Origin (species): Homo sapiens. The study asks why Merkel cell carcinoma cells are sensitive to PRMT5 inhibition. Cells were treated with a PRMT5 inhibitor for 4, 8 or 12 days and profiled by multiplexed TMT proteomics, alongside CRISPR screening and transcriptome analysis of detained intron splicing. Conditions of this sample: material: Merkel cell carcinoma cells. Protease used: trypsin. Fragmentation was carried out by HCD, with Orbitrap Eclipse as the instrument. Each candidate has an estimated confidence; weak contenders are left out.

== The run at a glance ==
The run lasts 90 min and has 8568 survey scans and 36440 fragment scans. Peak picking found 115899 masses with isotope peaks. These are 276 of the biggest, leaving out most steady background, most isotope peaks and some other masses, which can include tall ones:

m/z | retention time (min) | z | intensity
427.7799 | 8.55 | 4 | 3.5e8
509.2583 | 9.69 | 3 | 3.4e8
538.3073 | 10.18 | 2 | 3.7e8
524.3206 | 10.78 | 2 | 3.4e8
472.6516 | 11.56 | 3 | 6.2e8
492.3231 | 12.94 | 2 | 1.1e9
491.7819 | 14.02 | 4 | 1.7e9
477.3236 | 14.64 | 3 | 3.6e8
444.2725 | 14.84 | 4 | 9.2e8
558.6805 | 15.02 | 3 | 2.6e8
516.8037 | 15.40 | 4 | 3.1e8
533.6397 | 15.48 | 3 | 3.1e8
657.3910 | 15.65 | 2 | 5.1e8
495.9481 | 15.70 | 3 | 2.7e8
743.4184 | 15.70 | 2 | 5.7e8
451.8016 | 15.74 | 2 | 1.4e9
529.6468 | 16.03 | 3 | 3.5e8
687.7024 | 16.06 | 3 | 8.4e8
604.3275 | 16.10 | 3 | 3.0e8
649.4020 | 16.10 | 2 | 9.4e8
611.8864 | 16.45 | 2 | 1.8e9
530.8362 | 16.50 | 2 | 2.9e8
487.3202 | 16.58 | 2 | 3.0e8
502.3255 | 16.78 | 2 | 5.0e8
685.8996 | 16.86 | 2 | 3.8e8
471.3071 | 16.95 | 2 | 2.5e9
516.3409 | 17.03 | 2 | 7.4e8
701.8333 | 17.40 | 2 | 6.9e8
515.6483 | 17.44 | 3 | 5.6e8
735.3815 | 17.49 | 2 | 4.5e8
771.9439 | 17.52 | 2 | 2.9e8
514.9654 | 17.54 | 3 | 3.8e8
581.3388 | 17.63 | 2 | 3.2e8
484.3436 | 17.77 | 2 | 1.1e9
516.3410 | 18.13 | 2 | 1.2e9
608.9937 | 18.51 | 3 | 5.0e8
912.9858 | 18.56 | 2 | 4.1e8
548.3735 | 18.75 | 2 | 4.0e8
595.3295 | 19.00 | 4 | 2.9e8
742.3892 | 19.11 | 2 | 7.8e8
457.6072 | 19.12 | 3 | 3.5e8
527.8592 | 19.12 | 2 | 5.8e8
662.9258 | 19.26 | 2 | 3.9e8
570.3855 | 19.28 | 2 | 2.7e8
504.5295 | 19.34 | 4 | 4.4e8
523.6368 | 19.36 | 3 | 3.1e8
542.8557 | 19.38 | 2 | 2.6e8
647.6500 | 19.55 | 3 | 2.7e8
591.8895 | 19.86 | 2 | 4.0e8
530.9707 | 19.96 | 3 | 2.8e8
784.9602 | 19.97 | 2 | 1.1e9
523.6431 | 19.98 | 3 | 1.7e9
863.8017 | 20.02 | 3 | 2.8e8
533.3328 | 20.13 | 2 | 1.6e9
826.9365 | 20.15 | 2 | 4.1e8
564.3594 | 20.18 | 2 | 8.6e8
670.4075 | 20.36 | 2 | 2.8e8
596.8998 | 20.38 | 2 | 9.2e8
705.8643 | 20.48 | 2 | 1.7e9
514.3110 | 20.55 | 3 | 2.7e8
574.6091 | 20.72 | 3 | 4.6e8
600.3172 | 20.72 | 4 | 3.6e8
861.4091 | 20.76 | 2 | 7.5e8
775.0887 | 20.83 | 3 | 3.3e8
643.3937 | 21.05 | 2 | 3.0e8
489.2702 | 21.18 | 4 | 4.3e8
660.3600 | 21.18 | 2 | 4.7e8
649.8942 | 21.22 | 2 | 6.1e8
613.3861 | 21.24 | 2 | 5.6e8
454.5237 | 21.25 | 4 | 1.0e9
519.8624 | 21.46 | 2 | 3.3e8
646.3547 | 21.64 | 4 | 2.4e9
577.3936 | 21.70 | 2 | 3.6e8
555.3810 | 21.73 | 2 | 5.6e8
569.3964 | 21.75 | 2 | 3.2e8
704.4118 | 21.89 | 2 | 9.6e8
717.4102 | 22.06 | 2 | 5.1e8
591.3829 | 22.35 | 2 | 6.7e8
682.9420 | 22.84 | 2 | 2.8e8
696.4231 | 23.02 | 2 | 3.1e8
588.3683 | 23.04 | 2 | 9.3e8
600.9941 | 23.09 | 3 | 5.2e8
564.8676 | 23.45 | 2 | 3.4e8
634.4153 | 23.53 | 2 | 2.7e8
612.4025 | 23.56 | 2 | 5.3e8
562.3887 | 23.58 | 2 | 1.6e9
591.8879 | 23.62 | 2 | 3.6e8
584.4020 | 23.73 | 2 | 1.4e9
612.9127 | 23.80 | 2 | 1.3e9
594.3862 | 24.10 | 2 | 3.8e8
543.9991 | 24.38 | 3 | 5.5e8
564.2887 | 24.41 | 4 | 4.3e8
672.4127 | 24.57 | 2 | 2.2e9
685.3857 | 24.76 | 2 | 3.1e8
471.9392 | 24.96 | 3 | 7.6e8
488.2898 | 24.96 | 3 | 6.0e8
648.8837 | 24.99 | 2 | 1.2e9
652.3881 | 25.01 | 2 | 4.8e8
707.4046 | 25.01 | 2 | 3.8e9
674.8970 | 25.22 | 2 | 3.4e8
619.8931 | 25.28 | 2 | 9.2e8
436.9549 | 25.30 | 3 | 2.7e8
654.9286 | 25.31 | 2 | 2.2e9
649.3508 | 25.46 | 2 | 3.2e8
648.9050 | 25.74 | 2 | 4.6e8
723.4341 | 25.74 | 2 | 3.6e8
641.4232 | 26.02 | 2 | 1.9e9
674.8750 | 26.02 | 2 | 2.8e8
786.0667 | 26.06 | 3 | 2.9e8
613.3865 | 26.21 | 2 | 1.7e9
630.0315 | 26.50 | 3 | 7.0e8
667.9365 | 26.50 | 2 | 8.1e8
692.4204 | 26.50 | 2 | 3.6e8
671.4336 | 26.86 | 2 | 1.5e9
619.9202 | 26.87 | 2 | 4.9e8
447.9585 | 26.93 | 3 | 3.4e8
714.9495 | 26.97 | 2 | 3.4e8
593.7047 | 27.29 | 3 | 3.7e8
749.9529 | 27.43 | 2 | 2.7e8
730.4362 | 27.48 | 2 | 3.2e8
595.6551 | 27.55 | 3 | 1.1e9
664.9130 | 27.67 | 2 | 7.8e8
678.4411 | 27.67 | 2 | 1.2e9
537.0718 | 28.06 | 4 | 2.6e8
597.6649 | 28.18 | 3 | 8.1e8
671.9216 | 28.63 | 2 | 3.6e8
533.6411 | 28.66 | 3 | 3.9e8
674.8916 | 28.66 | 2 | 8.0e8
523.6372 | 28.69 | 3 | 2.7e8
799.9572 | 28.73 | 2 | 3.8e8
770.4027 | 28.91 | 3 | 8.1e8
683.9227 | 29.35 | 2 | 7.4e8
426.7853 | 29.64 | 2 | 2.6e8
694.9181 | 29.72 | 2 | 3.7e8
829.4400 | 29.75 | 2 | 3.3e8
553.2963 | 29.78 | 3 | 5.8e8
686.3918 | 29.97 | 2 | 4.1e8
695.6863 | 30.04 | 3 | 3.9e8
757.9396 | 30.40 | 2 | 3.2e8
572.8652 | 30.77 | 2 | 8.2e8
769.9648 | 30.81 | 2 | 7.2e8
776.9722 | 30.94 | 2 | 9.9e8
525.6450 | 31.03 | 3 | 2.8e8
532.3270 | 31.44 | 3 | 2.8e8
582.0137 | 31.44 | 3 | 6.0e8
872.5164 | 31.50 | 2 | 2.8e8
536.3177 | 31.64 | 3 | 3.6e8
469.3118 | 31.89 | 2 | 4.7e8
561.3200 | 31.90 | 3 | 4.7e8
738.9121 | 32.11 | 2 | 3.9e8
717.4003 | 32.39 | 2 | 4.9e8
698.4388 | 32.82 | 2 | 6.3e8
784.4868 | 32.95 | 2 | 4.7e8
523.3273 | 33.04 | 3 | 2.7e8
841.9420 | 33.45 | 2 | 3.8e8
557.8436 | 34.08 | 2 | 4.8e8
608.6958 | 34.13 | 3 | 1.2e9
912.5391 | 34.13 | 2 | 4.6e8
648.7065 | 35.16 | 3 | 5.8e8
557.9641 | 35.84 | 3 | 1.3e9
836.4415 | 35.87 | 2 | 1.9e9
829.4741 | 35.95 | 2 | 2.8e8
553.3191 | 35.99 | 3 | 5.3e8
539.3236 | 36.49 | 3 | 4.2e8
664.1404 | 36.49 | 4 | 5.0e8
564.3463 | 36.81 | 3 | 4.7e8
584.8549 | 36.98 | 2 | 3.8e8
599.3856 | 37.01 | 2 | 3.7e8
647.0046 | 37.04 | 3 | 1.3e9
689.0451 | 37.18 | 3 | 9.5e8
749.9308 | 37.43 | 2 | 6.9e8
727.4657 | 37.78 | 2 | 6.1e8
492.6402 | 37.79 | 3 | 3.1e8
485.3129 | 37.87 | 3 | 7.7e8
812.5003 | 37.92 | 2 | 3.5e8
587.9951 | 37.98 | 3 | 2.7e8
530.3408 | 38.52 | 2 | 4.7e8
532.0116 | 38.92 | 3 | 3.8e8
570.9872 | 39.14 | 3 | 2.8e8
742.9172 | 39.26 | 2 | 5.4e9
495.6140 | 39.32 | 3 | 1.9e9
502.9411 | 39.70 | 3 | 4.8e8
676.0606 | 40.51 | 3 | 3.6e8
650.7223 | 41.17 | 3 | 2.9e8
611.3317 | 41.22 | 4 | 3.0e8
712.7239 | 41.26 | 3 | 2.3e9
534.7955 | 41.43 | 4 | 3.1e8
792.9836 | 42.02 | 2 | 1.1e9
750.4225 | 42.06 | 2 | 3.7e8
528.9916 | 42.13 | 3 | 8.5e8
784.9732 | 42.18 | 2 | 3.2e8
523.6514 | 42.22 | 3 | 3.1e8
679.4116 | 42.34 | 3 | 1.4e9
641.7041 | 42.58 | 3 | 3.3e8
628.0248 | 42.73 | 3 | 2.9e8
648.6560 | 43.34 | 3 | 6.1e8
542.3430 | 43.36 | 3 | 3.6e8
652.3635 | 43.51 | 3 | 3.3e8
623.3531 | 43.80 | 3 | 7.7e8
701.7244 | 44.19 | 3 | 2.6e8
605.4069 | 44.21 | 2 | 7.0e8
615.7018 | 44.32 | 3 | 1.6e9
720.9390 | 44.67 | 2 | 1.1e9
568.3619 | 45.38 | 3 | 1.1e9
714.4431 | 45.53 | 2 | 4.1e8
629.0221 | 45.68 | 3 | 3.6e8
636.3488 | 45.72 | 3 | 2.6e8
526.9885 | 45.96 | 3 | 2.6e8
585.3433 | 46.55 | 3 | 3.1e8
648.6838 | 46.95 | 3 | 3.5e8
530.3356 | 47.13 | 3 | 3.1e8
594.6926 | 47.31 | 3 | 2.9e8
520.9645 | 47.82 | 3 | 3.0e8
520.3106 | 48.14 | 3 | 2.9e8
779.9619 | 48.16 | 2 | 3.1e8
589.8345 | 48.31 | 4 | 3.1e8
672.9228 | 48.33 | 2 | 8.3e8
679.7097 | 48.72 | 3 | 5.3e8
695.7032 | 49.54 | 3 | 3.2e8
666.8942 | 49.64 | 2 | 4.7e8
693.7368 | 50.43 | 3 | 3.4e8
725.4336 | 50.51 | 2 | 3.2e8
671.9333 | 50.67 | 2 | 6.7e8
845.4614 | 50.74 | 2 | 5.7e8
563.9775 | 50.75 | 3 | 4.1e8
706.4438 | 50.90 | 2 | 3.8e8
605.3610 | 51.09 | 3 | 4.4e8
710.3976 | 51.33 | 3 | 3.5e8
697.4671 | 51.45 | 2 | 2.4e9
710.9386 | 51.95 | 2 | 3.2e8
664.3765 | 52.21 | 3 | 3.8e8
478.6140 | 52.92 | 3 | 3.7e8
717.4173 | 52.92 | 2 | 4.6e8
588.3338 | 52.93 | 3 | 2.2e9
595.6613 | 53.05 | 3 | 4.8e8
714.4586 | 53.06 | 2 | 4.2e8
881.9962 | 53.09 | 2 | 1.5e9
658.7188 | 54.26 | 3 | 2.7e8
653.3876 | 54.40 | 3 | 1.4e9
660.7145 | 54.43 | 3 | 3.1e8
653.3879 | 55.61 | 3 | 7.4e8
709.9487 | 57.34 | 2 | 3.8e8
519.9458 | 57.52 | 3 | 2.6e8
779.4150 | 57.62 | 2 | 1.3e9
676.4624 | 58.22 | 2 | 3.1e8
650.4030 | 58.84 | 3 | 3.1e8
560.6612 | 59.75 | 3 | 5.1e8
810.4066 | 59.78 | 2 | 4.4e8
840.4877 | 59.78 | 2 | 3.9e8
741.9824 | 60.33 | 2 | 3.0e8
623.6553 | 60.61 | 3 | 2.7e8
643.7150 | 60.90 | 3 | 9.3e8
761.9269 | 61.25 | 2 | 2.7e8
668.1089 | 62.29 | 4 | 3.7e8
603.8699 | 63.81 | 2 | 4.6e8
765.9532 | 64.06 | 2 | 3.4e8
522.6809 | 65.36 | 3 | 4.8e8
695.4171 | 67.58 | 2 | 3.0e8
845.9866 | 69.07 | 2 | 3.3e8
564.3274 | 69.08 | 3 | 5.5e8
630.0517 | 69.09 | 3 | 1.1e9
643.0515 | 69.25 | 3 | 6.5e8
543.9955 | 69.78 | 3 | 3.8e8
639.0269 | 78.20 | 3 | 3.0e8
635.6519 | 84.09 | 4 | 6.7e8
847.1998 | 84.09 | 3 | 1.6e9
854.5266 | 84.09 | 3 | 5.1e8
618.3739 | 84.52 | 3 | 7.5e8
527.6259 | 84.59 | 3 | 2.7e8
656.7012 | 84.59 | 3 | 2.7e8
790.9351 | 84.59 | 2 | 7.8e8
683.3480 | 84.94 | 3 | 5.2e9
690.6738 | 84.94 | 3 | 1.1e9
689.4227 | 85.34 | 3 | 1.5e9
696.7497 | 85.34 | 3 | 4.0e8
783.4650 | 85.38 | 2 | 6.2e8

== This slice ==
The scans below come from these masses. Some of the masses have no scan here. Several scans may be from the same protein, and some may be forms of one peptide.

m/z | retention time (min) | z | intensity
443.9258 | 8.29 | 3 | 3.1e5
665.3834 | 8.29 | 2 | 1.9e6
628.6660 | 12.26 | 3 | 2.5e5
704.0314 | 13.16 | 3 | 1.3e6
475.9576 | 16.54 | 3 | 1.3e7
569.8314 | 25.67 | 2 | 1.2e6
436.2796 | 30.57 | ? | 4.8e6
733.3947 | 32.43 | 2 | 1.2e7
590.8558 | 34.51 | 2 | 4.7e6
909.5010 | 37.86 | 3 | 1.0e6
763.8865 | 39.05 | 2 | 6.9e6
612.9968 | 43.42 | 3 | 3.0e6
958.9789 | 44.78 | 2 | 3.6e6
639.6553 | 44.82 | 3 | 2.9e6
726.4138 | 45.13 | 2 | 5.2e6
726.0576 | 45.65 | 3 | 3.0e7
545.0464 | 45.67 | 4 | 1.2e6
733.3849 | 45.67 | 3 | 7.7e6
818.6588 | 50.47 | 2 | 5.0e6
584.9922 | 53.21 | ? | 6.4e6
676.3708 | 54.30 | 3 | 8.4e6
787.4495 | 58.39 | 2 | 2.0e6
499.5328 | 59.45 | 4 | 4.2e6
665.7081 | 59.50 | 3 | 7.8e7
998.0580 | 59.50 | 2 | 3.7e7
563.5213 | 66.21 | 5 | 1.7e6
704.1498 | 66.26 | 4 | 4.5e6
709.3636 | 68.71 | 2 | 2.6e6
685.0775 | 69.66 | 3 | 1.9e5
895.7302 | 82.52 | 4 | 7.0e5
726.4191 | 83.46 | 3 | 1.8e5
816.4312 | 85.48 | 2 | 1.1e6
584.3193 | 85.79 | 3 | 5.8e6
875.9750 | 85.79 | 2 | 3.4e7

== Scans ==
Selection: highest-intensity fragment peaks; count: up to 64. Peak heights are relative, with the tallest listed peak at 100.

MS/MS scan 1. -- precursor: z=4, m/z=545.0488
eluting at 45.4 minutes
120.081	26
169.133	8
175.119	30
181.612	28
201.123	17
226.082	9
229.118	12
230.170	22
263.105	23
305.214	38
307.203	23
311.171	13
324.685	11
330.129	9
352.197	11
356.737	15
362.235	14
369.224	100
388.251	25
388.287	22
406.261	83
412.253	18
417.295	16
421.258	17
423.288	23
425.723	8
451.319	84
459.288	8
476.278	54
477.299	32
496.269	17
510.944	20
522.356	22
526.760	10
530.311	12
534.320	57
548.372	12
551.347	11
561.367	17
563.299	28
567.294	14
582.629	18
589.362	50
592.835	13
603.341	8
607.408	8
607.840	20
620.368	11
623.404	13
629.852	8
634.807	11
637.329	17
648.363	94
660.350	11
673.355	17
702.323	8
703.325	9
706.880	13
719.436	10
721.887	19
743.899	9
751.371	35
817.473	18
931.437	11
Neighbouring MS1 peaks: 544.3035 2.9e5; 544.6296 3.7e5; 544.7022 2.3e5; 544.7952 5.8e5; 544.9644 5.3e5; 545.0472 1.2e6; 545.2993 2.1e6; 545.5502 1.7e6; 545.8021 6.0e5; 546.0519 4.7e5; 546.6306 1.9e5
Fragment assignments: 451.32 [y1] | 522.36 [y2] | 623.40 [y3] | 369.22 [y4^2] | 425.72 [y12^4] | 406.26 [b1] | 477.30 [b2] | 637.33 [b3] | 751.37 [b4] | 719.44 [y4-H2O] | 459.29 [b2-H2O] | 330.13 [int EEA] | 120.08 [imm(F)] | 305.21 [intact tag]
What it could be:
  (tmtpro)-TAC(cam)NVEEAFINTAK(tmtpro) via the M+1 peak, 90%
From: Ras-related protein Rab-2B (RAB2B, Q8WUD1)

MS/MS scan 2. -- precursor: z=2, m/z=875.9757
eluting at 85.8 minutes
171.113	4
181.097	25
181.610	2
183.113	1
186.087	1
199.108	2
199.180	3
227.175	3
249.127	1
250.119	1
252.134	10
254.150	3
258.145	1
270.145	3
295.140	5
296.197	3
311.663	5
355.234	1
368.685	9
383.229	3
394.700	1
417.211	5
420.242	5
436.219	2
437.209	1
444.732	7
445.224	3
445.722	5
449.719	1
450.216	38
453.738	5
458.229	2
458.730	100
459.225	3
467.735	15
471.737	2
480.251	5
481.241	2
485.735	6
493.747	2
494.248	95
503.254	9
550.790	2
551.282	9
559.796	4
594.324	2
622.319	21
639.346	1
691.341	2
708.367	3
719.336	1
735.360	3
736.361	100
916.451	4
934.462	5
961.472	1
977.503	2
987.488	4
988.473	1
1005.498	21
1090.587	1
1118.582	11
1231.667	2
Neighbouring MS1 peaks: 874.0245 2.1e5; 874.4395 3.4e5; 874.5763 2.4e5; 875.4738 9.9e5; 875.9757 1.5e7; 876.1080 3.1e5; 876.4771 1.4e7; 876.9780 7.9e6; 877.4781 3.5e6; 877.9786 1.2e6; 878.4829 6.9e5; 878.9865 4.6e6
Fragment assignments: 249.13 [y2] | 420.24 [b1] | 551.28 [b2] | 622.32 [b3] | 736.36 [b4] | 934.46 [b6] | 1005.50 [b7] | 1118.58 [b8] | 1231.67 [b9] | 719.34 [b4-NH3] | 916.45 [b6-H2O] | 987.49 [b7-H2O] | 988.47 [b7-NH3] | 594.32 [a3] | 708.37 [a4] | 977.50 [a7] | 1090.59 [a8] | 252.13 [int PTA-H2O] | 258.15 [int SAV] | 270.15 [int PTA] | 383.23 [int PTAL]
What it could be:
  (tmtpro)-DMANPTALLLSAVM, 99%
From: Isocitrate dehydrogenase [NAD] subunit alpha, mitochondrial (IDH3A, P50213)

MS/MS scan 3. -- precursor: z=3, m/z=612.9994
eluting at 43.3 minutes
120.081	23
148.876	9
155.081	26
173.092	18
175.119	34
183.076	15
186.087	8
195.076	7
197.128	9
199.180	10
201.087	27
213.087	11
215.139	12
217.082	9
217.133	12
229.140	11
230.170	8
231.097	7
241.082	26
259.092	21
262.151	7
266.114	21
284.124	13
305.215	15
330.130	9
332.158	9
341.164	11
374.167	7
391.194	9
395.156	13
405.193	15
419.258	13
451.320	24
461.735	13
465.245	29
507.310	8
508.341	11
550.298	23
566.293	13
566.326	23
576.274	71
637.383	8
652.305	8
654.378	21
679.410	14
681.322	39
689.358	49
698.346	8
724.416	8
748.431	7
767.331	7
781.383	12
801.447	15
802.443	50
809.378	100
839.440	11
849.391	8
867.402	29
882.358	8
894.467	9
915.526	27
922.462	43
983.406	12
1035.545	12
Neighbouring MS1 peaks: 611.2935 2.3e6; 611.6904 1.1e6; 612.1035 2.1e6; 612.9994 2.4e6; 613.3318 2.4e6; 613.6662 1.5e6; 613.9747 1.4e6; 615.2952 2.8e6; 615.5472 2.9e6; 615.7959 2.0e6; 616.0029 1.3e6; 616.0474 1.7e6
Fragment assignments: 175.12 [y1] | 391.19 [y3] | 576.27 [y5] | 689.36 [y6] | 802.44 [y7] | 915.53 [y8] | 465.25 [b1] | 566.29 [b2] | 681.32 [b3] | 809.38 [b4] | 922.46 [b5] | 1035.55 [b6] | 374.17 [y3-NH3] | 781.38 [a4] | 894.47 [a5] | 186.09 [int GQ] | 217.08 [int TD] | 305.22 [intact tag]
What it could be:
  (tmtpro)-C(cam)TDQLLLLGQTDR, 99%
From: WD repeat-containing protein 11 (WDR11, Q9BZH6)

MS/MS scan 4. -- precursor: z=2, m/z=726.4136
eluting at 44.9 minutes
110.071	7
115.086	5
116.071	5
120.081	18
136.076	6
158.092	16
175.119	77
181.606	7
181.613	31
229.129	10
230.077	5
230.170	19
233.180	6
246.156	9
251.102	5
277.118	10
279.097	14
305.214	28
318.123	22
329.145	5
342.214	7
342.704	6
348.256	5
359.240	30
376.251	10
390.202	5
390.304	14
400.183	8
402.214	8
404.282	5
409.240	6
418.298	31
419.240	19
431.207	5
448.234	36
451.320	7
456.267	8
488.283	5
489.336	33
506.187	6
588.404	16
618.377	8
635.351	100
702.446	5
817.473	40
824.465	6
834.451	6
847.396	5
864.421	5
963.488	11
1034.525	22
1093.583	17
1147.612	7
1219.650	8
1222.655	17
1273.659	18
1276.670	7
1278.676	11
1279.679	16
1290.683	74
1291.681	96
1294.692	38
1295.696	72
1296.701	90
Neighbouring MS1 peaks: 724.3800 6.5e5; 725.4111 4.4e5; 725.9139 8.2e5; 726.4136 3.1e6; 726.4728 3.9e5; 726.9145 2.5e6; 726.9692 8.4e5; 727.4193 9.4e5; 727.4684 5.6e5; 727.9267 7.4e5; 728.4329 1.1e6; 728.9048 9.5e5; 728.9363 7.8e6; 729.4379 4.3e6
Fragment assignments: none
What it could be: no reliable match

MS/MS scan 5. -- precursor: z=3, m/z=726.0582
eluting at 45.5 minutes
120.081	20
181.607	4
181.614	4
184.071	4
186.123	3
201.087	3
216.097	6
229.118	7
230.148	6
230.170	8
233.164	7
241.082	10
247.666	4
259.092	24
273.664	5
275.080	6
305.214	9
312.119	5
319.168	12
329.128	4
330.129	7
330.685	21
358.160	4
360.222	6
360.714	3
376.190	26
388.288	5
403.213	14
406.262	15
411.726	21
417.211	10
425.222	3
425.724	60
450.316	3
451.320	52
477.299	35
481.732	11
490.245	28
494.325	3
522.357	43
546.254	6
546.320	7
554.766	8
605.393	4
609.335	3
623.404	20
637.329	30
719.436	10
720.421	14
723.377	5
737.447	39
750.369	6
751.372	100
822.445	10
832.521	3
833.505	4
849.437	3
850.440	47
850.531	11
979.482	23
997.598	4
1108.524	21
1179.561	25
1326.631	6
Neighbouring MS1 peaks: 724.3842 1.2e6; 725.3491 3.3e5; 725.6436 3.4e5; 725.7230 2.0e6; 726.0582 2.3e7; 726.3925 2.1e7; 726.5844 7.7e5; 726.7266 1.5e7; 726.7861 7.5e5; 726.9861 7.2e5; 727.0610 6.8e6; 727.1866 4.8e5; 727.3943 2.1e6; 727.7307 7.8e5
Fragment assignments: 451.32 [y1] | 522.36 [y2] | 623.40 [y3] | 737.45 [y4] | 850.53 [y5] | 997.60 [y6] | 406.26 [b1] | 477.30 [b2] | 637.33 [b3] | 751.37 [b4] | 850.44 [b5] | 979.48 [b6] | 1108.52 [b7] | 1179.56 [b8] | 1326.63 [b9] | 605.39 [y3-H2O] | 719.44 [y4-H2O] | 720.42 [y4-NH3] | 360.22 [y4-H2O^2] | 360.71 [y4-NH3^2] | 832.52 [y5-H2O] | 833.51 [y5-NH3] | 609.34 [a3] | 723.38 [a4] | 822.45 [a5] | 201.09 [int EA] | 216.10 [int NT] | 229.12 [int VE] | 241.08 [int EE-H2O] | 259.09 [int EE] | 275.08 [int C(cam)N] | 312.12 [int EEA-H2O] | 330.13 [int EEA] | 358.16 [int VEE] | 120.08 [imm(F)] | 305.21 [intact tag]
What it could be:
  (tmtpro)-TAC(cam)NVEEAFINTAK(tmtpro), 99%
From: Ras-related protein Rab-2B (RAB2B, Q8WUD1)

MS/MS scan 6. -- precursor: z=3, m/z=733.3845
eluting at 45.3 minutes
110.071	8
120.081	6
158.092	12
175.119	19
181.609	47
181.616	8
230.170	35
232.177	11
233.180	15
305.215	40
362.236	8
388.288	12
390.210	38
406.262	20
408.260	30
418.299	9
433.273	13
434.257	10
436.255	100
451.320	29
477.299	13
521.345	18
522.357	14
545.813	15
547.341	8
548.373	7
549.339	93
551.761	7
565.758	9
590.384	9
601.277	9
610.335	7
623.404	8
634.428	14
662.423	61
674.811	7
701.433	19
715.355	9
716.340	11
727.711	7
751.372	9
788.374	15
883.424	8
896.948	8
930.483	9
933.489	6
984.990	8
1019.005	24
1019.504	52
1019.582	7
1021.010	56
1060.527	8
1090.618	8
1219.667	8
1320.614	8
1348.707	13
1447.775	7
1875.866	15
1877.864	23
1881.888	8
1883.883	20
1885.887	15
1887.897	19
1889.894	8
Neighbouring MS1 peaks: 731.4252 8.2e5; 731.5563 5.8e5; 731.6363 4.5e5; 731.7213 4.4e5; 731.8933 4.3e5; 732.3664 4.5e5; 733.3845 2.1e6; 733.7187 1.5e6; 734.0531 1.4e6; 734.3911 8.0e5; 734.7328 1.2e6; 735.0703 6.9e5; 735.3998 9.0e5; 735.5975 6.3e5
Fragment assignments: none
What it could be: not identified

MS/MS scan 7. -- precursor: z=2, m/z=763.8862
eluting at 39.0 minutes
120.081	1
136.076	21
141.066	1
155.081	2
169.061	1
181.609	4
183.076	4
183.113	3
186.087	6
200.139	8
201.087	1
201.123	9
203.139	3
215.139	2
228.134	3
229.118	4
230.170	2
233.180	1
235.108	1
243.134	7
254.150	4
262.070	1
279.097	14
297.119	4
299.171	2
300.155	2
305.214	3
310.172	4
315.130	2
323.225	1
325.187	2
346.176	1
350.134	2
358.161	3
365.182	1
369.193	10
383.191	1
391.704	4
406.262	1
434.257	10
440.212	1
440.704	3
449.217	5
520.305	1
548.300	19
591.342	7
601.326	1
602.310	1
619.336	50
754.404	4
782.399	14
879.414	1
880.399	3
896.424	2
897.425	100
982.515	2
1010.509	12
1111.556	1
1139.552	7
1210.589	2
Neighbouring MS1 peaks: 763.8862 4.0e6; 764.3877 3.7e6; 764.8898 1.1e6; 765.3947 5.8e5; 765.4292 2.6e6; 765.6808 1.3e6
Fragment assignments: 203.14 [y2] | 434.26 [b1] | 548.30 [b2] | 619.34 [b3] | 782.40 [b4] | 897.43 [b5] | 1010.51 [b6] | 1139.55 [b7] | 1210.59 [b8] | 299.17 [y3-H2O] | 300.16 [y3-NH3] | 601.33 [b3-H2O] | 602.31 [b3-NH3] | 879.41 [b5-H2O] | 880.40 [b5-NH3] | 406.26 [a1] | 520.31 [a2] | 591.34 [a3] | 754.40 [a4] | 982.52 [a6] | 1111.56 [a7] | 183.08 [int EA-H2O] | 186.09 [int NA] | 200.14 [int NL-CO] | 201.09 [int EA] | 201.12 [int DL-CO] | 215.14 [int LE-CO] | 228.13 [int NL] | 229.12 [int DL] | 235.11 [int AY] | 243.13 [int LE] | 279.10 [int YD] | 297.12 [int EAN-H2O] | 315.13 [int EAN] | 350.13 [int AYD] | 358.16 [int DLE] | 136.08 [imm(Y)] | 305.21 [intact tag]
What it could be:
  (tmtpro)-ENAYDLEANLA, 99%
From: Eukaryotic translation initiation factor 3 subunit K (EIF3K, Q9UBQ5)

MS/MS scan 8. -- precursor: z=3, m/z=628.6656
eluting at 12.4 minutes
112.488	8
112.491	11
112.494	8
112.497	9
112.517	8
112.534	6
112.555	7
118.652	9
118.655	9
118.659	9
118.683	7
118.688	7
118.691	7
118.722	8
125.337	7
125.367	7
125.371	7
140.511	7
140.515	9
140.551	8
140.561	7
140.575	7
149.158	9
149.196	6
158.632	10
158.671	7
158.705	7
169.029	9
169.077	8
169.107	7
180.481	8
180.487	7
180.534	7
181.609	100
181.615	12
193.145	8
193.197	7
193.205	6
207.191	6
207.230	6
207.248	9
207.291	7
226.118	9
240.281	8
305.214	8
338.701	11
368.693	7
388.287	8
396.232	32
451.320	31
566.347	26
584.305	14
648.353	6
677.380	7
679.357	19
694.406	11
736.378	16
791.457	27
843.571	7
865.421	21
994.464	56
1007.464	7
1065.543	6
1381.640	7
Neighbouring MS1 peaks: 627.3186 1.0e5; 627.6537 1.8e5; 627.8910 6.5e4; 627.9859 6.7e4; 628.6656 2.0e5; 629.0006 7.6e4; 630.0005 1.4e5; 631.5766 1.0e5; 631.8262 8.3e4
Fragment assignments: 451.32 [y1] | 566.35 [y2] | 694.41 [y3] | 791.46 [y4] | 396.23 [y4^2] | 679.36 [b4] | 736.38 [b5] | 865.42 [b6] | 994.46 [b7] | 677.38 [y3-NH3] | 338.70 [y3-H2O^2] | 305.21 [intact tag]
What it could be:
  (tmtpro)-SASEGEEVPQDK(tmtpro), 99%
From: Apoptosis-inducing factor 1, mitochondrial (AIFM1, O95831)

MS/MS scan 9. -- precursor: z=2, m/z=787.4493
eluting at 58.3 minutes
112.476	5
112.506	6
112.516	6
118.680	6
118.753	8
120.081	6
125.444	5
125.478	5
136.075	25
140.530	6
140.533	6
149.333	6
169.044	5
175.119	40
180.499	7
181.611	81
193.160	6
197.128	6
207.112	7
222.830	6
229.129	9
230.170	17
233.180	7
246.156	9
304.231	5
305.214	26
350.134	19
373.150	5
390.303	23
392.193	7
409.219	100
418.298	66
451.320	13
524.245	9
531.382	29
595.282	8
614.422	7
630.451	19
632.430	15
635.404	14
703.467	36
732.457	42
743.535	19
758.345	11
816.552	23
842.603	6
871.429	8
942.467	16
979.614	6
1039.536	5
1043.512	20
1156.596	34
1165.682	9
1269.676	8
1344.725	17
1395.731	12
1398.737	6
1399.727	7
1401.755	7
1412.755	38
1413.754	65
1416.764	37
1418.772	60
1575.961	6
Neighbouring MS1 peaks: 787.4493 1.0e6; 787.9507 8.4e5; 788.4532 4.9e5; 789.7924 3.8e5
Fragment assignments: 175.12 [y1] | 246.16 [y2] | 409.22 [y3] | 524.25 [y4] | 595.28 [y5] | 758.35 [y6] | 871.43 [y7] | 942.47 [y8] | 1043.51 [y9] | 1156.60 [y10] | 418.30 [b1] | 531.38 [b2] | 632.43 [b3] | 703.47 [b4] | 816.55 [b5] | 979.61 [b6] | 1165.68 [b8] | 229.13 [y2-NH3] | 392.19 [y3-NH3] | 614.42 [b3-H2O] | 390.30 [a1] | 350.13 [int YAD] | 136.08 [imm(Y)] | 305.21 [intact tag]
What it could be:
  (tmtpro)-LITAIYADYAR, 99%
From: WD repeat-containing protein 11 (WDR11, Q9BZH6)

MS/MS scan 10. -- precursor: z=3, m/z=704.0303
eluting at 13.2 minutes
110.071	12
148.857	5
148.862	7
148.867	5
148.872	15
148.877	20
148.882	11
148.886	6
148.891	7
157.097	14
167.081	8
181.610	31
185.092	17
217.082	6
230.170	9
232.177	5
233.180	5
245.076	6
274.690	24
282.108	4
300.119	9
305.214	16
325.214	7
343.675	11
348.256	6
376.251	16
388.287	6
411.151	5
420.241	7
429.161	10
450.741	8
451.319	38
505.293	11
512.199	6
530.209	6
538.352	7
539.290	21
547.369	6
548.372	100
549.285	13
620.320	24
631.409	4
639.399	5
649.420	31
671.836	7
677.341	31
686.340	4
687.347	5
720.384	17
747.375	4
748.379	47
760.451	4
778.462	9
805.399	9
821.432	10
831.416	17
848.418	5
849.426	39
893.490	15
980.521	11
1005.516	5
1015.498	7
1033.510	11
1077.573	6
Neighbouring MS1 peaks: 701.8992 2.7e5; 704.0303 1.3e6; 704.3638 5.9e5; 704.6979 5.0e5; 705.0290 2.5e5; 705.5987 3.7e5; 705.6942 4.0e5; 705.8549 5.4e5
Fragment assignments: 451.32 [y1] | 548.37 [y2] | 274.69 [y2^2] | 649.42 [y3] | 325.21 [y3^2] | 778.46 [y4] | 893.49 [y5] | 980.52 [y6] | 1077.57 [y7] | 539.29 [y7^2] | 376.25 [b1] | 505.29 [b2] | 620.32 [b3] | 677.34 [b4] | 748.38 [b5] | 849.43 [b6] | 1033.51 [b8] | 631.41 [y3-H2O] | 760.45 [y4-H2O] | 831.42 [b6-H2O] | 1015.50 [b8-H2O] | 348.26 [a1] | 720.38 [a5] | 821.43 [a6] | 1005.52 [a8] | 157.10 [int PS-CO] | 167.08 [int PS-H2O] | 185.09 [int PS] | 217.08 [int ED-CO] | 245.08 [int ED] | 282.11 [int PSN(deam)-H2O] | 300.12 [int PSN(deam)] | 429.16 [int PSN(deam)E] | 530.21 [int PSN(deam)ET] | 305.21 [intact tag]
What it could be:
  (tmtpro)-AEDGATPSPSN(deam)ETPK(tmtpro), 99%
From: Myristoylated alanine-rich C-kinase substrate (MARCKS, P29966)

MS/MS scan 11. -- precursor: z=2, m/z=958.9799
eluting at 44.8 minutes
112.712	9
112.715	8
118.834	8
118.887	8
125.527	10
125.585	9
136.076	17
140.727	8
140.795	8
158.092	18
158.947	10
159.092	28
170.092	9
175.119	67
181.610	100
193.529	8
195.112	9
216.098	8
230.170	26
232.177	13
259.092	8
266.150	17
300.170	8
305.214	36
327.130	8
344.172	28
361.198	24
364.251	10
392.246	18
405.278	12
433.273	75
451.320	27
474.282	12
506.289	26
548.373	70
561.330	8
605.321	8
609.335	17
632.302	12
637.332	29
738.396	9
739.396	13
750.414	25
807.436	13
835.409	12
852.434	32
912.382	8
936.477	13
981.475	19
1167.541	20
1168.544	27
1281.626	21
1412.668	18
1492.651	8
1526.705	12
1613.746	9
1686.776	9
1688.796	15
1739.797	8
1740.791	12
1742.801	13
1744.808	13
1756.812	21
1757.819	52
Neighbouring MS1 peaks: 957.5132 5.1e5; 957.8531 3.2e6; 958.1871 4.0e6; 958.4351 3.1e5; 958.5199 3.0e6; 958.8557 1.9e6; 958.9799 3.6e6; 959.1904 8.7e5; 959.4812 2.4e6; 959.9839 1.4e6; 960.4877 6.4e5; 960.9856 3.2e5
Fragment assignments: 175.12 [y1] | 361.20 [y2] | 474.28 [y3] | 738.40 [y5] | 852.43 [y6] | 981.48 [y7] | 1167.54 [y9] | 392.25 [b1] | 506.29 [b2] | 637.33 [b3] | 750.41 [b4] | 807.44 [b5] | 936.48 [b6] | 158.09 [y1-NH3] | 344.17 [y2-NH3] | 835.41 [y6-NH3] | 632.30 [y10-NH3^2] | 364.25 [a1] | 609.34 [a3] | 136.08 [imm(Y)] | 159.09 [imm(W)] | 305.21 [intact tag] | 1168.54 [y9 iso1]
What it could be:
  (tmtpro)-SNMLGEENTYLWR, 99%
From: Solute carrier family 25 member 3 (SLC25A3, Q00325)

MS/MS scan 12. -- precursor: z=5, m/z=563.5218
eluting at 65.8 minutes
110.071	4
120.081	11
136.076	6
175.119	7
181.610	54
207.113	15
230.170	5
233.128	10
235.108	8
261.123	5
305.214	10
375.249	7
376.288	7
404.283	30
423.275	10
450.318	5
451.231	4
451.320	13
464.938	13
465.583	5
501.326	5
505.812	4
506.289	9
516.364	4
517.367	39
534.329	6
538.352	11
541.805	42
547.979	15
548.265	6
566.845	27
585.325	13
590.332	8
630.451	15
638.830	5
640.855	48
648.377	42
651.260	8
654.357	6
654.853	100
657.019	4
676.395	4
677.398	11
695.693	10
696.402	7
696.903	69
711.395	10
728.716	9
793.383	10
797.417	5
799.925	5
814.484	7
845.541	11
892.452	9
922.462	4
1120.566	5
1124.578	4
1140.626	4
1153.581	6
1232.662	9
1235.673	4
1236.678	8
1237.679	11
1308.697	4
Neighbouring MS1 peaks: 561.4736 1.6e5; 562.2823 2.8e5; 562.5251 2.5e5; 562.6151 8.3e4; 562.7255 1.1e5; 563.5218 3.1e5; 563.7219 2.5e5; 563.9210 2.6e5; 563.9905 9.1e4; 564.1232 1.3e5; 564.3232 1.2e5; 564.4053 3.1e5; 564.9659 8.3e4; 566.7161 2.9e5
Fragment assignments: 451.32 [y1] | 538.35 [y2] | 845.54 [y5] | 423.28 [y5^2] | 501.33 [y6^2] | 566.85 [y7^2] | 648.38 [y8^2] | 696.90 [y9^2] | 464.94 [y9^3] | 695.69 [y15^3] | 728.72 [y16^3] | 404.28 [b1] | 517.37 [b2] | 630.45 [b3] | 1308.70 [b9] | 376.29 [a1] | 548.27 [int PYMR] | 136.08 [imm(Y)] | 305.21 [intact tag]
What it could be:
  (tmtpro)-VLIVSEDPELPYMRPPLSK(tmtpro) with a sodium ion in place of a proton (+21.982 Da) (unlocalised), 90%
From: Apoptosis-inducing factor 1, mitochondrial (AIFM1, O95831)

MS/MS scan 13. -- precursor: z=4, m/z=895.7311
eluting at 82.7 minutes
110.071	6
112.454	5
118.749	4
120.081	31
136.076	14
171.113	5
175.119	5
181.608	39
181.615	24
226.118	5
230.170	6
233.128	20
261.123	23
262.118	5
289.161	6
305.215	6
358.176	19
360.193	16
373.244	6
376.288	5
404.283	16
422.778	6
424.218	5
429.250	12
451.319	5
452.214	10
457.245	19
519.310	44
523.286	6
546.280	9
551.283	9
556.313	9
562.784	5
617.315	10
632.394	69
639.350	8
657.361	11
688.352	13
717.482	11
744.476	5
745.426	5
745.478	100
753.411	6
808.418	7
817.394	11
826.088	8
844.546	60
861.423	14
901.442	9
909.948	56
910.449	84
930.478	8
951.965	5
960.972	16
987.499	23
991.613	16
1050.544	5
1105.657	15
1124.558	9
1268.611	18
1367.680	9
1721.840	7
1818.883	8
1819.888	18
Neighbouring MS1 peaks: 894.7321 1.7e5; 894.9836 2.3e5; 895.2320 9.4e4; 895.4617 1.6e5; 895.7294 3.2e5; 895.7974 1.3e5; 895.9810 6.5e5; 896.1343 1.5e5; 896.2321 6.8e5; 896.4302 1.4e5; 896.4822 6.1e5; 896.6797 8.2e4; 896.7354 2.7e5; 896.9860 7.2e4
Fragment assignments: 175.12 [y1] | 289.16 [y3] | 546.28 [y5] | 617.32 [y6] | 688.35 [y7] | 817.39 [y8] | 930.48 [y9] | 987.50 [y10] | 1124.56 [y11] | 562.78 [y11^2] | 1268.61 [y13] | 1367.68 [y14] | 1721.84 [y17] | 861.42 [y17^2] | 1818.88 [y18] | 909.95 [y18^2] | 404.28 [b1] | 519.31 [b2] | 632.39 [b3] | 745.48 [b4] | 844.55 [b5] | 991.61 [b6] | 1105.66 [b7] | 901.44 [y18-NH3^2] | 951.97 [y19-NH3^2] | 1050.54 [y21-H2O^2] | 376.29 [a1] | 717.48 [a4] | 171.11 [int GI] | 226.12 [int PQ] | 233.13 [int PY-CO] | 261.12 [int PY] | 262.12 [int FN] | 358.18 [int PPY] | 360.19 [int PYV] | 424.22 [int TPPQ] | 452.21 [int PPQE] | 457.25 [int PPYV] | 551.28 [int PPQEV] | 556.31 [int PPYVV] | 657.36 [int PPYVVT] | 110.07 [imm(H)] | 120.08 [imm(F)] | 136.08 [imm(Y)] | 305.22 [intact tag] | 910.45 [y18^2 iso1] | 1819.89 [y18 iso1]
What it could be:
  (tmtpro)-VDLLVFNPPYVVTPPQEVGSHGIEAAWAGGR, 99%
From: Methyltransferase HEMK2 (HEMK2, Q9Y5N5)

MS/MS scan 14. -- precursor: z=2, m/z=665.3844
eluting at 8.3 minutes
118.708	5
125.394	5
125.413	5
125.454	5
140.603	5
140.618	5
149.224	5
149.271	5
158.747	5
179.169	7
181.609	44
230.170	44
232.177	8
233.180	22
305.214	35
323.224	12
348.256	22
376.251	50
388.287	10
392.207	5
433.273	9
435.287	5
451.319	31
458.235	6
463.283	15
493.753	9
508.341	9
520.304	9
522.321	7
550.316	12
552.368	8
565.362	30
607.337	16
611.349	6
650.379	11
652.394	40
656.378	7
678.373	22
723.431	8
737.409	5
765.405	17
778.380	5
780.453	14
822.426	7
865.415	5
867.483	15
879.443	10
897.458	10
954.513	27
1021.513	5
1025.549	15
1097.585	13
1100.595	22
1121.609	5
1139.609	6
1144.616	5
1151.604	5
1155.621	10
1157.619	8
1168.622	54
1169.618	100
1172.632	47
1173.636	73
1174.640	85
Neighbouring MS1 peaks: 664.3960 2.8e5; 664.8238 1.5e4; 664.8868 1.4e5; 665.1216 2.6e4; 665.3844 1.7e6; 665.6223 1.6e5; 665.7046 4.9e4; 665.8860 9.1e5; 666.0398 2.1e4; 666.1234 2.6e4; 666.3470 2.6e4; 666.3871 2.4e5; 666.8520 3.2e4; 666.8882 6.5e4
Fragment assignments: 451.32 [y1] | 508.34 [y2] | 565.36 [y3] | 652.39 [y4] | 723.43 [y5] | 780.45 [y6] | 867.48 [y7] | 954.51 [y8] | 376.25 [b1] | 463.28 [b2] | 550.32 [b3] | 607.34 [b4] | 678.37 [b5] | 765.41 [b6] | 822.43 [b7] | 879.44 [b8] | 348.26 [a1] | 435.29 [a2] | 522.32 [a3] | 650.38 [a5] | 737.41 [a6] | 656.38 [p-H2O^2] | 305.21 [intact tag]
What it could be:
  (tmtpro)-ASSGASGGK(tmtpro), 99%
From: Apoptosis-inducing factor 1, mitochondrial (AIFM1, O95831)

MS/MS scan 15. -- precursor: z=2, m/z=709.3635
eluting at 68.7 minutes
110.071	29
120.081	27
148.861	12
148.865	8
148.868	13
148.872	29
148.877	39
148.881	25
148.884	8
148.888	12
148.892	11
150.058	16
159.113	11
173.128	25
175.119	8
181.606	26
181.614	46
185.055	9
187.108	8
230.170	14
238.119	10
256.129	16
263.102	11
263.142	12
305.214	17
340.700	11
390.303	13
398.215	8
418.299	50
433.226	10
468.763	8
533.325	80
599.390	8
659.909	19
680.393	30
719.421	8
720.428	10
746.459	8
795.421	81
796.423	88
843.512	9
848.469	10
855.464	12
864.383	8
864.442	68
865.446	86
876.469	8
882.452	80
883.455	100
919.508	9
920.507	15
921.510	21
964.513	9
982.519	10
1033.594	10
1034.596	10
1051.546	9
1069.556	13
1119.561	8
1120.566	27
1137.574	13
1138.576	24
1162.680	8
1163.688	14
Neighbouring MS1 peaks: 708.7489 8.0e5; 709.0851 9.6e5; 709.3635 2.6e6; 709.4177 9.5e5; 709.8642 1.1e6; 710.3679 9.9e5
Fragment assignments: 150.06 [y1] | 263.14 [y2] | 418.30 [b1] | 533.33 [b2] | 680.39 [b3] | 795.42 [b4] | 882.45 [b5] | 864.44 [b5-H2O] | 1137.57 [b8-H2O] | 390.30 [a1] | 120.08 [imm(F)] | 305.21 [intact tag]
What it could be:
  (tmtpro)-IDFDSVSSIM, 99%
From: Eukaryotic translation initiation factor 3 subunit K (EIF3K, Q9UBQ5)

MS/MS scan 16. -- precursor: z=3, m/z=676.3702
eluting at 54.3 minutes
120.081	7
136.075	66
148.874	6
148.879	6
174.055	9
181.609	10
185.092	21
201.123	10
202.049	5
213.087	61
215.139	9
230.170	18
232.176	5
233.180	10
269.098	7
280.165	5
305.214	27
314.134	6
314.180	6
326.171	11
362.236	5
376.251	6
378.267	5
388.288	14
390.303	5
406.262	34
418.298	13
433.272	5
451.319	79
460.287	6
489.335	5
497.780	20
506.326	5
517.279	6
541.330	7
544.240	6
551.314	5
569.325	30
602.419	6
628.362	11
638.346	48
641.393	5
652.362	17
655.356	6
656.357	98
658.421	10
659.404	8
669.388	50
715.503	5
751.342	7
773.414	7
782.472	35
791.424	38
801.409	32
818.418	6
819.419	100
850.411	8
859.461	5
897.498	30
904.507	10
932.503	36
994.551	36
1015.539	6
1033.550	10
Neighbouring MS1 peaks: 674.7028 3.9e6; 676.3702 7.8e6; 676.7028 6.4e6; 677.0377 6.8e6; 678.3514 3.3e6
Fragment assignments: 451.32 [y1] | 669.39 [y2] | 782.47 [y3] | 897.50 [y4] | 994.55 [y5] | 497.78 [y5^2] | 406.26 [b1] | 569.33 [b2] | 656.36 [b3] | 819.42 [b4] | 932.50 [b5] | 1033.55 [b6] | 652.36 [y2-NH3] | 551.31 [b2-H2O] | 638.35 [b3-H2O] | 801.41 [b4-H2O] | 1015.54 [b6-H2O] | 378.27 [a1] | 541.33 [a2] | 628.36 [a3] | 791.42 [a4] | 904.51 [a5] | 185.09 [int PD-CO] | 213.09 [int PD] | 215.14 [int LT] | 314.13 [int TPD] | 326.17 [int PDL] | 544.24 [int PDLW(diox)] | 136.08 [imm(Y)] | 305.21 [intact tag]
What it could be:
  (tmtpro)-TYSYLTPDLW(diox)K(tmtpro), 90%
From: Small ribosomal subunit protein uS5 (RPS2, P15880)

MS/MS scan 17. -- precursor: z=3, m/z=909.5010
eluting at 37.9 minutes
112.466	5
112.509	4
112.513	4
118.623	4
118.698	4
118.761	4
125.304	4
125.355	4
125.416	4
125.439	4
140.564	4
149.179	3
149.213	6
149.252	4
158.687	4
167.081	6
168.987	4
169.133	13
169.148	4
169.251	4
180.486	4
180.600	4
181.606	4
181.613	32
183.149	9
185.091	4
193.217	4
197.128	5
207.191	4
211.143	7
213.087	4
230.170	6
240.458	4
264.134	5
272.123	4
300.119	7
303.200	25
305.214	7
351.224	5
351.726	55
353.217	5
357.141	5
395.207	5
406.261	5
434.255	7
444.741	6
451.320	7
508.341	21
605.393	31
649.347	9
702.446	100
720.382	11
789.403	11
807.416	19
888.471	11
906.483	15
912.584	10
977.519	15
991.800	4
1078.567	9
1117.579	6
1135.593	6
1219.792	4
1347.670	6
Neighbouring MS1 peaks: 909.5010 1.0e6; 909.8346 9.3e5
Fragment assignments: 451.32 [y1] | 508.34 [y2] | 605.39 [y3] | 303.20 [y3^2] | 702.45 [y4] | 351.73 [y4^2] | 912.58 [y6] | 434.26 [b1] | 649.35 [b4] | 720.38 [b5] | 807.42 [b6] | 906.48 [b7] | 977.52 [b8] | 1078.57 [b9] | 1135.59 [b10] | 1347.67 [b12] | 789.40 [b6-H2O] | 888.47 [b7-H2O] | 1117.58 [b10-H2O] | 406.26 [a1] | 167.08 [int SP-H2O] | 169.13 [int PV-CO] | 183.15 [int PL-CO] | 185.09 [int SP] | 197.13 [int PV] | 211.14 [int PL] | 213.09 [int PD] | 272.12 [int SPS] | 300.12 [int PDS] | 357.14 [int GPDS] | 305.21 [intact tag]
What it could be:
  (tmtpro)-EGGTASVATGPDSPSPVPLPPGK(tmtpro), 99%
From: Sterile alpha motif domain-containing protein 1 (SAMD1, Q6SPF0)

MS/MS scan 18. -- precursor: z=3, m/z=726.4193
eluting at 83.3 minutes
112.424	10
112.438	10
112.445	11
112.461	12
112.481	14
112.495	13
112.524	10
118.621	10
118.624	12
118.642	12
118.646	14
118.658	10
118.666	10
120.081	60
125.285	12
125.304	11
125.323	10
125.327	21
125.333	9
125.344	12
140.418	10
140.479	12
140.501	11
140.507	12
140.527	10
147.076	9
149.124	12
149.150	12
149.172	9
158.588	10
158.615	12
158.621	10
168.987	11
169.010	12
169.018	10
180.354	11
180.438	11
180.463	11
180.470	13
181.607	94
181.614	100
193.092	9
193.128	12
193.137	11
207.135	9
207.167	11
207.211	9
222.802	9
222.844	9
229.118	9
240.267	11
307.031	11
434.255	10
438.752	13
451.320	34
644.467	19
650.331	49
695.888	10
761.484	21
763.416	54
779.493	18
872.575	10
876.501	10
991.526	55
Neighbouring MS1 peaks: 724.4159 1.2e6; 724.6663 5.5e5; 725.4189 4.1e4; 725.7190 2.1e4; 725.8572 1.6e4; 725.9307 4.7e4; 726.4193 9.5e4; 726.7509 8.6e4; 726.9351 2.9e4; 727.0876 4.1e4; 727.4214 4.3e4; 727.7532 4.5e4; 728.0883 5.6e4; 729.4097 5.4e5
Fragment assignments: 451.32 [y1] | 779.49 [y5] | 434.26 [b1] | 650.33 [b3] | 763.42 [b4] | 876.50 [b5] | 991.53 [b6] | 761.48 [y5-H2O] | 120.08 [imm(F)]
What it could be:
  (tmtpro)-ESEIIDFFLGASLK(tmtpro), 98%
From: Small ribosomal subunit protein uS5 (RPS2, P15880)

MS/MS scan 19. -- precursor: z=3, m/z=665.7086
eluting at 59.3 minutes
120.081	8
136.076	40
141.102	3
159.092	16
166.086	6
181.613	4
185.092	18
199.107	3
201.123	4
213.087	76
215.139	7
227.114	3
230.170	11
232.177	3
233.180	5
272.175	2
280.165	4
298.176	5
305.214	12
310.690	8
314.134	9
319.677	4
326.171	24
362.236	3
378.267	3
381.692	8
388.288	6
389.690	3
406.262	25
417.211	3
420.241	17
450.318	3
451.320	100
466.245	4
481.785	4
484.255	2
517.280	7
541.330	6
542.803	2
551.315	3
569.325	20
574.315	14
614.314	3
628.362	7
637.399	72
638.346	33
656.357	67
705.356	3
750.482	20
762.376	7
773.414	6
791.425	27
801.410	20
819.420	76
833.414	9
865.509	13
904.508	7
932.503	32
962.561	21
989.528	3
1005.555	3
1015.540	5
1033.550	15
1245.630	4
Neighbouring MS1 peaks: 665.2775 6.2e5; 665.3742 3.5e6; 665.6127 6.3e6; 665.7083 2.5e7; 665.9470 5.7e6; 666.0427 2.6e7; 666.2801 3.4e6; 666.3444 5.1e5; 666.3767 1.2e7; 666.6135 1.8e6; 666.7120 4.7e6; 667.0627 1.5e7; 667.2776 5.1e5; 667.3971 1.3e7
Compared with scan 16, the neutral mass is about 31.98 Da lighter. The peaks in common include that scan's b1, b2, b3, b4, b5, b6 and y1. Moved by the same mass, divided by the ion's charge: that scan's y2 to 637.40, y3 to 750.48, y4 to 865.51, y5 to 962.56, y5^2 to 481.79.
Fragment assignments: 451.32 [y1] | 637.40 [y2] | 750.48 [y3] | 865.51 [y4] | 962.56 [y5] | 481.79 [y5^2] | 406.26 [b1] | 569.33 [b2] | 656.36 [b3] | 819.42 [b4] | 932.50 [b5] | 1033.55 [b6] | 1245.63 [b8] | 310.69 [y2-NH3^2] | 551.32 [b2-H2O] | 638.35 [b3-H2O] | 801.41 [b4-H2O] | 1015.54 [b6-H2O] | 378.27 [a1] | 541.33 [a2] | 628.36 [a3] | 791.43 [a4] | 904.51 [a5] | 1005.56 [a6] | 185.09 [int PD-CO] | 199.11 [int TP] | 213.09 [int PD] | 215.14 [int LT] | 314.13 [int TPD] | 326.17 [int PDL] | 136.08 [imm(Y)] | 159.09 [imm(W)] | 305.21 [intact tag]
What it could be:
  (tmtpro)-TYSYLTPDLWK(tmtpro), 99%
From: Small ribosomal subunit protein uS5 (RPS2, P15880)

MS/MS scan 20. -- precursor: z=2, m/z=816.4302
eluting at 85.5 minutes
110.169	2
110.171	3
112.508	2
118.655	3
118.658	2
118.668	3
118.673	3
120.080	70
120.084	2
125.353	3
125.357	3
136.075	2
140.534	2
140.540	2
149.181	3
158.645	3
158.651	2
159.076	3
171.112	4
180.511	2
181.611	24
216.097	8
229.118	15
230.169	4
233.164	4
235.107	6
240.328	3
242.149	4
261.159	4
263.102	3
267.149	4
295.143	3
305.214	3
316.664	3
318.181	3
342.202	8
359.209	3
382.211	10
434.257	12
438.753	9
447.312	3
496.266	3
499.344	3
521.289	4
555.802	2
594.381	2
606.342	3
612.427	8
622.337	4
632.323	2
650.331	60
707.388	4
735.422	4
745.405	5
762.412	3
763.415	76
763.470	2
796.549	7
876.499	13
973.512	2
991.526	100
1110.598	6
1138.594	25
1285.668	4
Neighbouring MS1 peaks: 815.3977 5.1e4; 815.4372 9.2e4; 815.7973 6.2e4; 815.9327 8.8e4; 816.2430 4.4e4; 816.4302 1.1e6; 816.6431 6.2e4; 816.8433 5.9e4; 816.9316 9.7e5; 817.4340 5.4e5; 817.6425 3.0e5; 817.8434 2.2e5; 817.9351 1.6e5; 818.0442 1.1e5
Against scan 18, the neutral mass is about 545.39 Da lighter. Recurring here: that scan's b1, b3, b4, b5 and b6.
Fragment assignments: 434.26 [b1] | 521.29 [b2] | 650.33 [b3] | 763.42 [b4] | 876.50 [b5] | 991.53 [b6] | 1138.59 [b7] | 1285.67 [b8] | 159.08 [y2-H2O] | 216.10 [y3-H2O] | 632.32 [b3-H2O] | 745.41 [b4-H2O] | 973.51 [b6-H2O] | 622.34 [a3] | 735.42 [a4] | 1110.60 [a7] | 171.11 [int LG] | 229.12 [int ID] | 233.16 [int FL-CO] | 235.11 [int DF-CO] | 242.15 [int LGA] | 261.16 [int FL] | 263.10 [int DF] | 267.15 [int FF-CO] | 295.14 [int FF] | 318.18 [int FLG] | 342.20 [int IID] | 120.08 [imm(F)] | 305.21 [intact tag]
What it could be:
  (tmtpro)-ESEIIDFFLGAS, 99%
From: Small ribosomal subunit protein uS5 (RPS2, P15880)

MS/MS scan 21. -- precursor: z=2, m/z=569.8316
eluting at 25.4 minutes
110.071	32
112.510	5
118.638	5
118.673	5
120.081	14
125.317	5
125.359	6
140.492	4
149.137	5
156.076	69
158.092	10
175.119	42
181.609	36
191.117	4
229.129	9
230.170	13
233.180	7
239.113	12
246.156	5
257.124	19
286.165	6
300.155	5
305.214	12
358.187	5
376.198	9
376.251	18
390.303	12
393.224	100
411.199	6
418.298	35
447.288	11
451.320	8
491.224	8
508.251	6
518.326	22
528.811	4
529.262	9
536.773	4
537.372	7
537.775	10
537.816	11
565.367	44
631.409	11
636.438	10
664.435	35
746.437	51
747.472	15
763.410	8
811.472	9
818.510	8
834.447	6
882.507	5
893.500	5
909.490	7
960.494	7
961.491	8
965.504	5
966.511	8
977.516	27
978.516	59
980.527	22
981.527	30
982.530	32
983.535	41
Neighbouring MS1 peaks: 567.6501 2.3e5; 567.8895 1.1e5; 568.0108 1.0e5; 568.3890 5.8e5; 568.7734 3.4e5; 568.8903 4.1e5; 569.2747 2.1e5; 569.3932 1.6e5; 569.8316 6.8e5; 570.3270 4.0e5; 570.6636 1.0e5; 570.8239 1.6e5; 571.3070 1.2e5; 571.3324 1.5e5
Fragment assignments: 175.12 [y1] | 246.16 [y2] | 393.22 [y3] | 508.25 [y4] | 763.41 [y7] | 376.25 [b1] | 447.29 [b2] | 518.33 [b3] | 631.41 [b4] | 746.44 [b5] | 893.50 [b6] | 158.09 [y1-NH3] | 229.13 [y2-NH3] | 376.20 [y3-NH3] | 491.22 [y4-NH3] | 300.16 [int ALD] | 120.08 [imm(F)] | 305.21 [intact tag]
What it could be:
  (tmtpro)-AAALDFAR, 99%
From: SH2B adapter protein 1 (SH2B1, Q9NRF2)

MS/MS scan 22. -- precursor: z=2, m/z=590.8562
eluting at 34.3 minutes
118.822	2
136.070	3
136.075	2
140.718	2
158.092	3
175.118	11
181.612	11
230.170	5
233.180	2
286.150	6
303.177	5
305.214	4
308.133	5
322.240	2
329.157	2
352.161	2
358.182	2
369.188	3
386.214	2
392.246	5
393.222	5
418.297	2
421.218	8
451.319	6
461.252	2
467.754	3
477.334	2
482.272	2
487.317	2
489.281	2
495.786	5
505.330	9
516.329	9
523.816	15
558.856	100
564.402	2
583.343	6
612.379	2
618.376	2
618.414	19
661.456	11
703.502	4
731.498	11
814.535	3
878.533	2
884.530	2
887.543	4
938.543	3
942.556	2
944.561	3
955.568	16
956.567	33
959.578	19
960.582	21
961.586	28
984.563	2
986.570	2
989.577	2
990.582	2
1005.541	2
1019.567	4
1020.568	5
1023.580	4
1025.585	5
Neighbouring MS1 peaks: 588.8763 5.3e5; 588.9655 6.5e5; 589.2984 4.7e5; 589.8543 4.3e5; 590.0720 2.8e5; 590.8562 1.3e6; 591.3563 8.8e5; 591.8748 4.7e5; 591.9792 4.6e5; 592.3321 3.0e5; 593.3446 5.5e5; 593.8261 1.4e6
Fragment assignments: 175.12 [y1] | 303.18 [y2] | 392.25 [b1] | 505.33 [b2] | 618.41 [b3] | 731.50 [b4] | 878.53 [b5] | 158.09 [y1-NH3] | 286.15 [y2-NH3] | 386.21 [y3-CH4SO] | 612.38 [y5-CH4SO] | 487.32 [b2-H2O] | 814.54 [b5-CH4SO] | 477.33 [a2] | 703.50 [a4] | 558.86 [p-CH4SO^2] | 305.21 [intact tag]
What it could be:
  (tmtpro)-SLLLM(ox)QR, 99%
From: Sterile alpha motif domain-containing protein 1 (SAMD1, Q6SPF0) (or a close relative)

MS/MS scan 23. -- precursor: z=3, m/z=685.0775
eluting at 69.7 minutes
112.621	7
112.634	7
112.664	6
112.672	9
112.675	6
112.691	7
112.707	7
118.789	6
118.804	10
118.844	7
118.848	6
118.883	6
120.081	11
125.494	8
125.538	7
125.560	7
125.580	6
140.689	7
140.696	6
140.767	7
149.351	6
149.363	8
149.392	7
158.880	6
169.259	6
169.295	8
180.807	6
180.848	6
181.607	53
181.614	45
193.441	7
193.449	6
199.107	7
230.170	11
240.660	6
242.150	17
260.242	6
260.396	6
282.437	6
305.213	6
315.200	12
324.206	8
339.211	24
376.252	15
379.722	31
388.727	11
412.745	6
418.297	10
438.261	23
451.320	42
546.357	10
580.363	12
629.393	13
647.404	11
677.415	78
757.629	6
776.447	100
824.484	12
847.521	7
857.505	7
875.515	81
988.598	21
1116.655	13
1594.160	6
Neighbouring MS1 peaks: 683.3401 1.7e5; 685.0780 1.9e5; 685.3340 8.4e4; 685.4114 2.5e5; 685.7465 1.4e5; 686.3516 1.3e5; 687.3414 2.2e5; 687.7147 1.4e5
Fragment assignments: 451.32 [y1] | 580.36 [y2] | 677.42 [y3] | 339.21 [y3^2] | 824.48 [y4] | 412.75 [y4^2] | 376.25 [b1] | 546.36 [b3] | 647.40 [b4] | 776.45 [b5] | 875.52 [b6] | 988.60 [b7] | 1116.66 [b8] | 629.39 [b4-H2O] | 857.51 [b6-H2O] | 847.52 [a6] | 242.15 [int IQ] | 120.08 [imm(F)] | 305.21 [intact tag]
What it could be:
  (tmtpro)-ALGTEVIQLFPEK(tmtpro), 99%
From: Apoptosis-inducing factor 1, mitochondrial (AIFM1, O95831)

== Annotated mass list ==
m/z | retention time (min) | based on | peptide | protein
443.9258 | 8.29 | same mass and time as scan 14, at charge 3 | (tmtpro)-ASSGASGGK(tmtpro) | AIFM1
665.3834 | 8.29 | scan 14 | (tmtpro)-ASSGASGGK(tmtpro) | AIFM1
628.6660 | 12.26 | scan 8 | (tmtpro)-SASEGEEVPQDK(tmtpro) | AIFM1
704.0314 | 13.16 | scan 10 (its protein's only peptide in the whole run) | (tmtpro)-AEDGATPSPSN(deam)ETPK(tmtpro) | MARCKS (rests on one peptide)
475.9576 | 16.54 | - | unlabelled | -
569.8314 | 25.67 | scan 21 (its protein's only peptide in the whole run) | (tmtpro)-AAALDFAR | SH2B1 (rests on one peptide)
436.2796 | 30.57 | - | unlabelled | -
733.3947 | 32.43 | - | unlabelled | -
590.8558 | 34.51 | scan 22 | (tmtpro)-SLLLM(ox)QR | SAMD1 (or a close relative)
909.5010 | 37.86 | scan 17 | (tmtpro)-EGGTASVATGPDSPSPVPLPPGK(tmtpro) | SAMD1
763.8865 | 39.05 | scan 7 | (tmtpro)-ENAYDLEANLA | EIF3K
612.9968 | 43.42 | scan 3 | (tmtpro)-C(cam)TDQLLLLGQTDR | WDR11
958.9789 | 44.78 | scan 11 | (tmtpro)-SNMLGEENTYLWR | SLC25A3
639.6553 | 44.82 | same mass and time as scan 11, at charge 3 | (tmtpro)-SNMLGEENTYLWR | SLC25A3
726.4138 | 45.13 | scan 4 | unlabelled | -
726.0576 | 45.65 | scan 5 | (tmtpro)-TAC(cam)NVEEAFINTAK(tmtpro) | RAB2B
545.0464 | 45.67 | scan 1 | (tmtpro)-TAC(cam)NVEEAFINTAK(tmtpro) via the M+1 peak | RAB2B
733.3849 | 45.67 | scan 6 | unlabelled | -
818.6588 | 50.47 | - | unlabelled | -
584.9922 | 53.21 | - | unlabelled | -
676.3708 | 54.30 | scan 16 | (tmtpro)-TYSYLTPDLW(diox)K(tmtpro) | RPS2
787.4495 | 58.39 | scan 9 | (tmtpro)-LITAIYADYAR | WDR11
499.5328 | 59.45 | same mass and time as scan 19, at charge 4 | (tmtpro)-TYSYLTPDLWK(tmtpro) | RPS2
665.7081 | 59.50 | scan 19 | (tmtpro)-TYSYLTPDLWK(tmtpro) | RPS2
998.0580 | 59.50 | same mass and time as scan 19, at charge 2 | (tmtpro)-TYSYLTPDLWK(tmtpro) | RPS2
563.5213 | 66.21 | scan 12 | (tmtpro)-VLIVSEDPELPYMRPPLSK(tmtpro), carrying a sodium ion in place of a proton (+21.982 Da) at an undetermined site | AIFM1
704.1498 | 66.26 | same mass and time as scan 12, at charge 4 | (tmtpro)-VLIVSEDPELPYMRPPLSK(tmtpro), carrying a sodium ion in place of a proton (+21.982 Da) at an undetermined site | AIFM1
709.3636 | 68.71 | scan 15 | (tmtpro)-IDFDSVSSIM | EIF3K
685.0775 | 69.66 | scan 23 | (tmtpro)-ALGTEVIQLFPEK(tmtpro) | AIFM1
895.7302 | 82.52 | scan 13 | (tmtpro)-VDLLVFNPPYVVTPPQEVGSHGIEAAWAGGR | HEMK2
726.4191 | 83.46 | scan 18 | (tmtpro)-ESEIIDFFLGASLK(tmtpro) | RPS2
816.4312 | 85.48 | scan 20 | (tmtpro)-ESEIIDFFLGAS | RPS2
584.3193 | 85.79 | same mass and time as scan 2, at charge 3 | (tmtpro)-DMANPTALLLSAVM | IDH3A
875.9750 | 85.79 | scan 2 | (tmtpro)-DMANPTALLLSAVM | IDH3A

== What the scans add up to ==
- Scans 3 and 9: 2 peptides of WD repeat-containing protein 11 (WDR11, Q9BZH6). These scans cover residues 1000-1012 and 1175-1185 of its 1224 residues.
- Scans 7 and 15: 2 peptides of Eukaryotic translation initiation factor 3 subunit K (EIF3K, Q9UBQ5). These scans cover residues 39-49 and 205-214 of its 218 residues.
- Scans 8, 12, 14 and 23: 4 peptides of Apoptosis-inducing factor 1, mitochondrial (AIFM1, O95831). These scans cover residues 55-63, 116-127, 159-177 and 325-337 of its 613 residues.
- Scans 16, 18, 19 and 20: 3 peptides of Small ribosomal subunit protein uS5 (RPS2, P15880). These scans cover residues 90-103 and 247-257 of its 293 residues.
- Scans 17 and 22: 2 peptides of Sterile alpha motif domain-containing protein 1 (SAMD1, Q6SPF0). These scans cover residues 413-435 and 492-498 of its 538 residues. 1 of the peptides could also come from a close relative.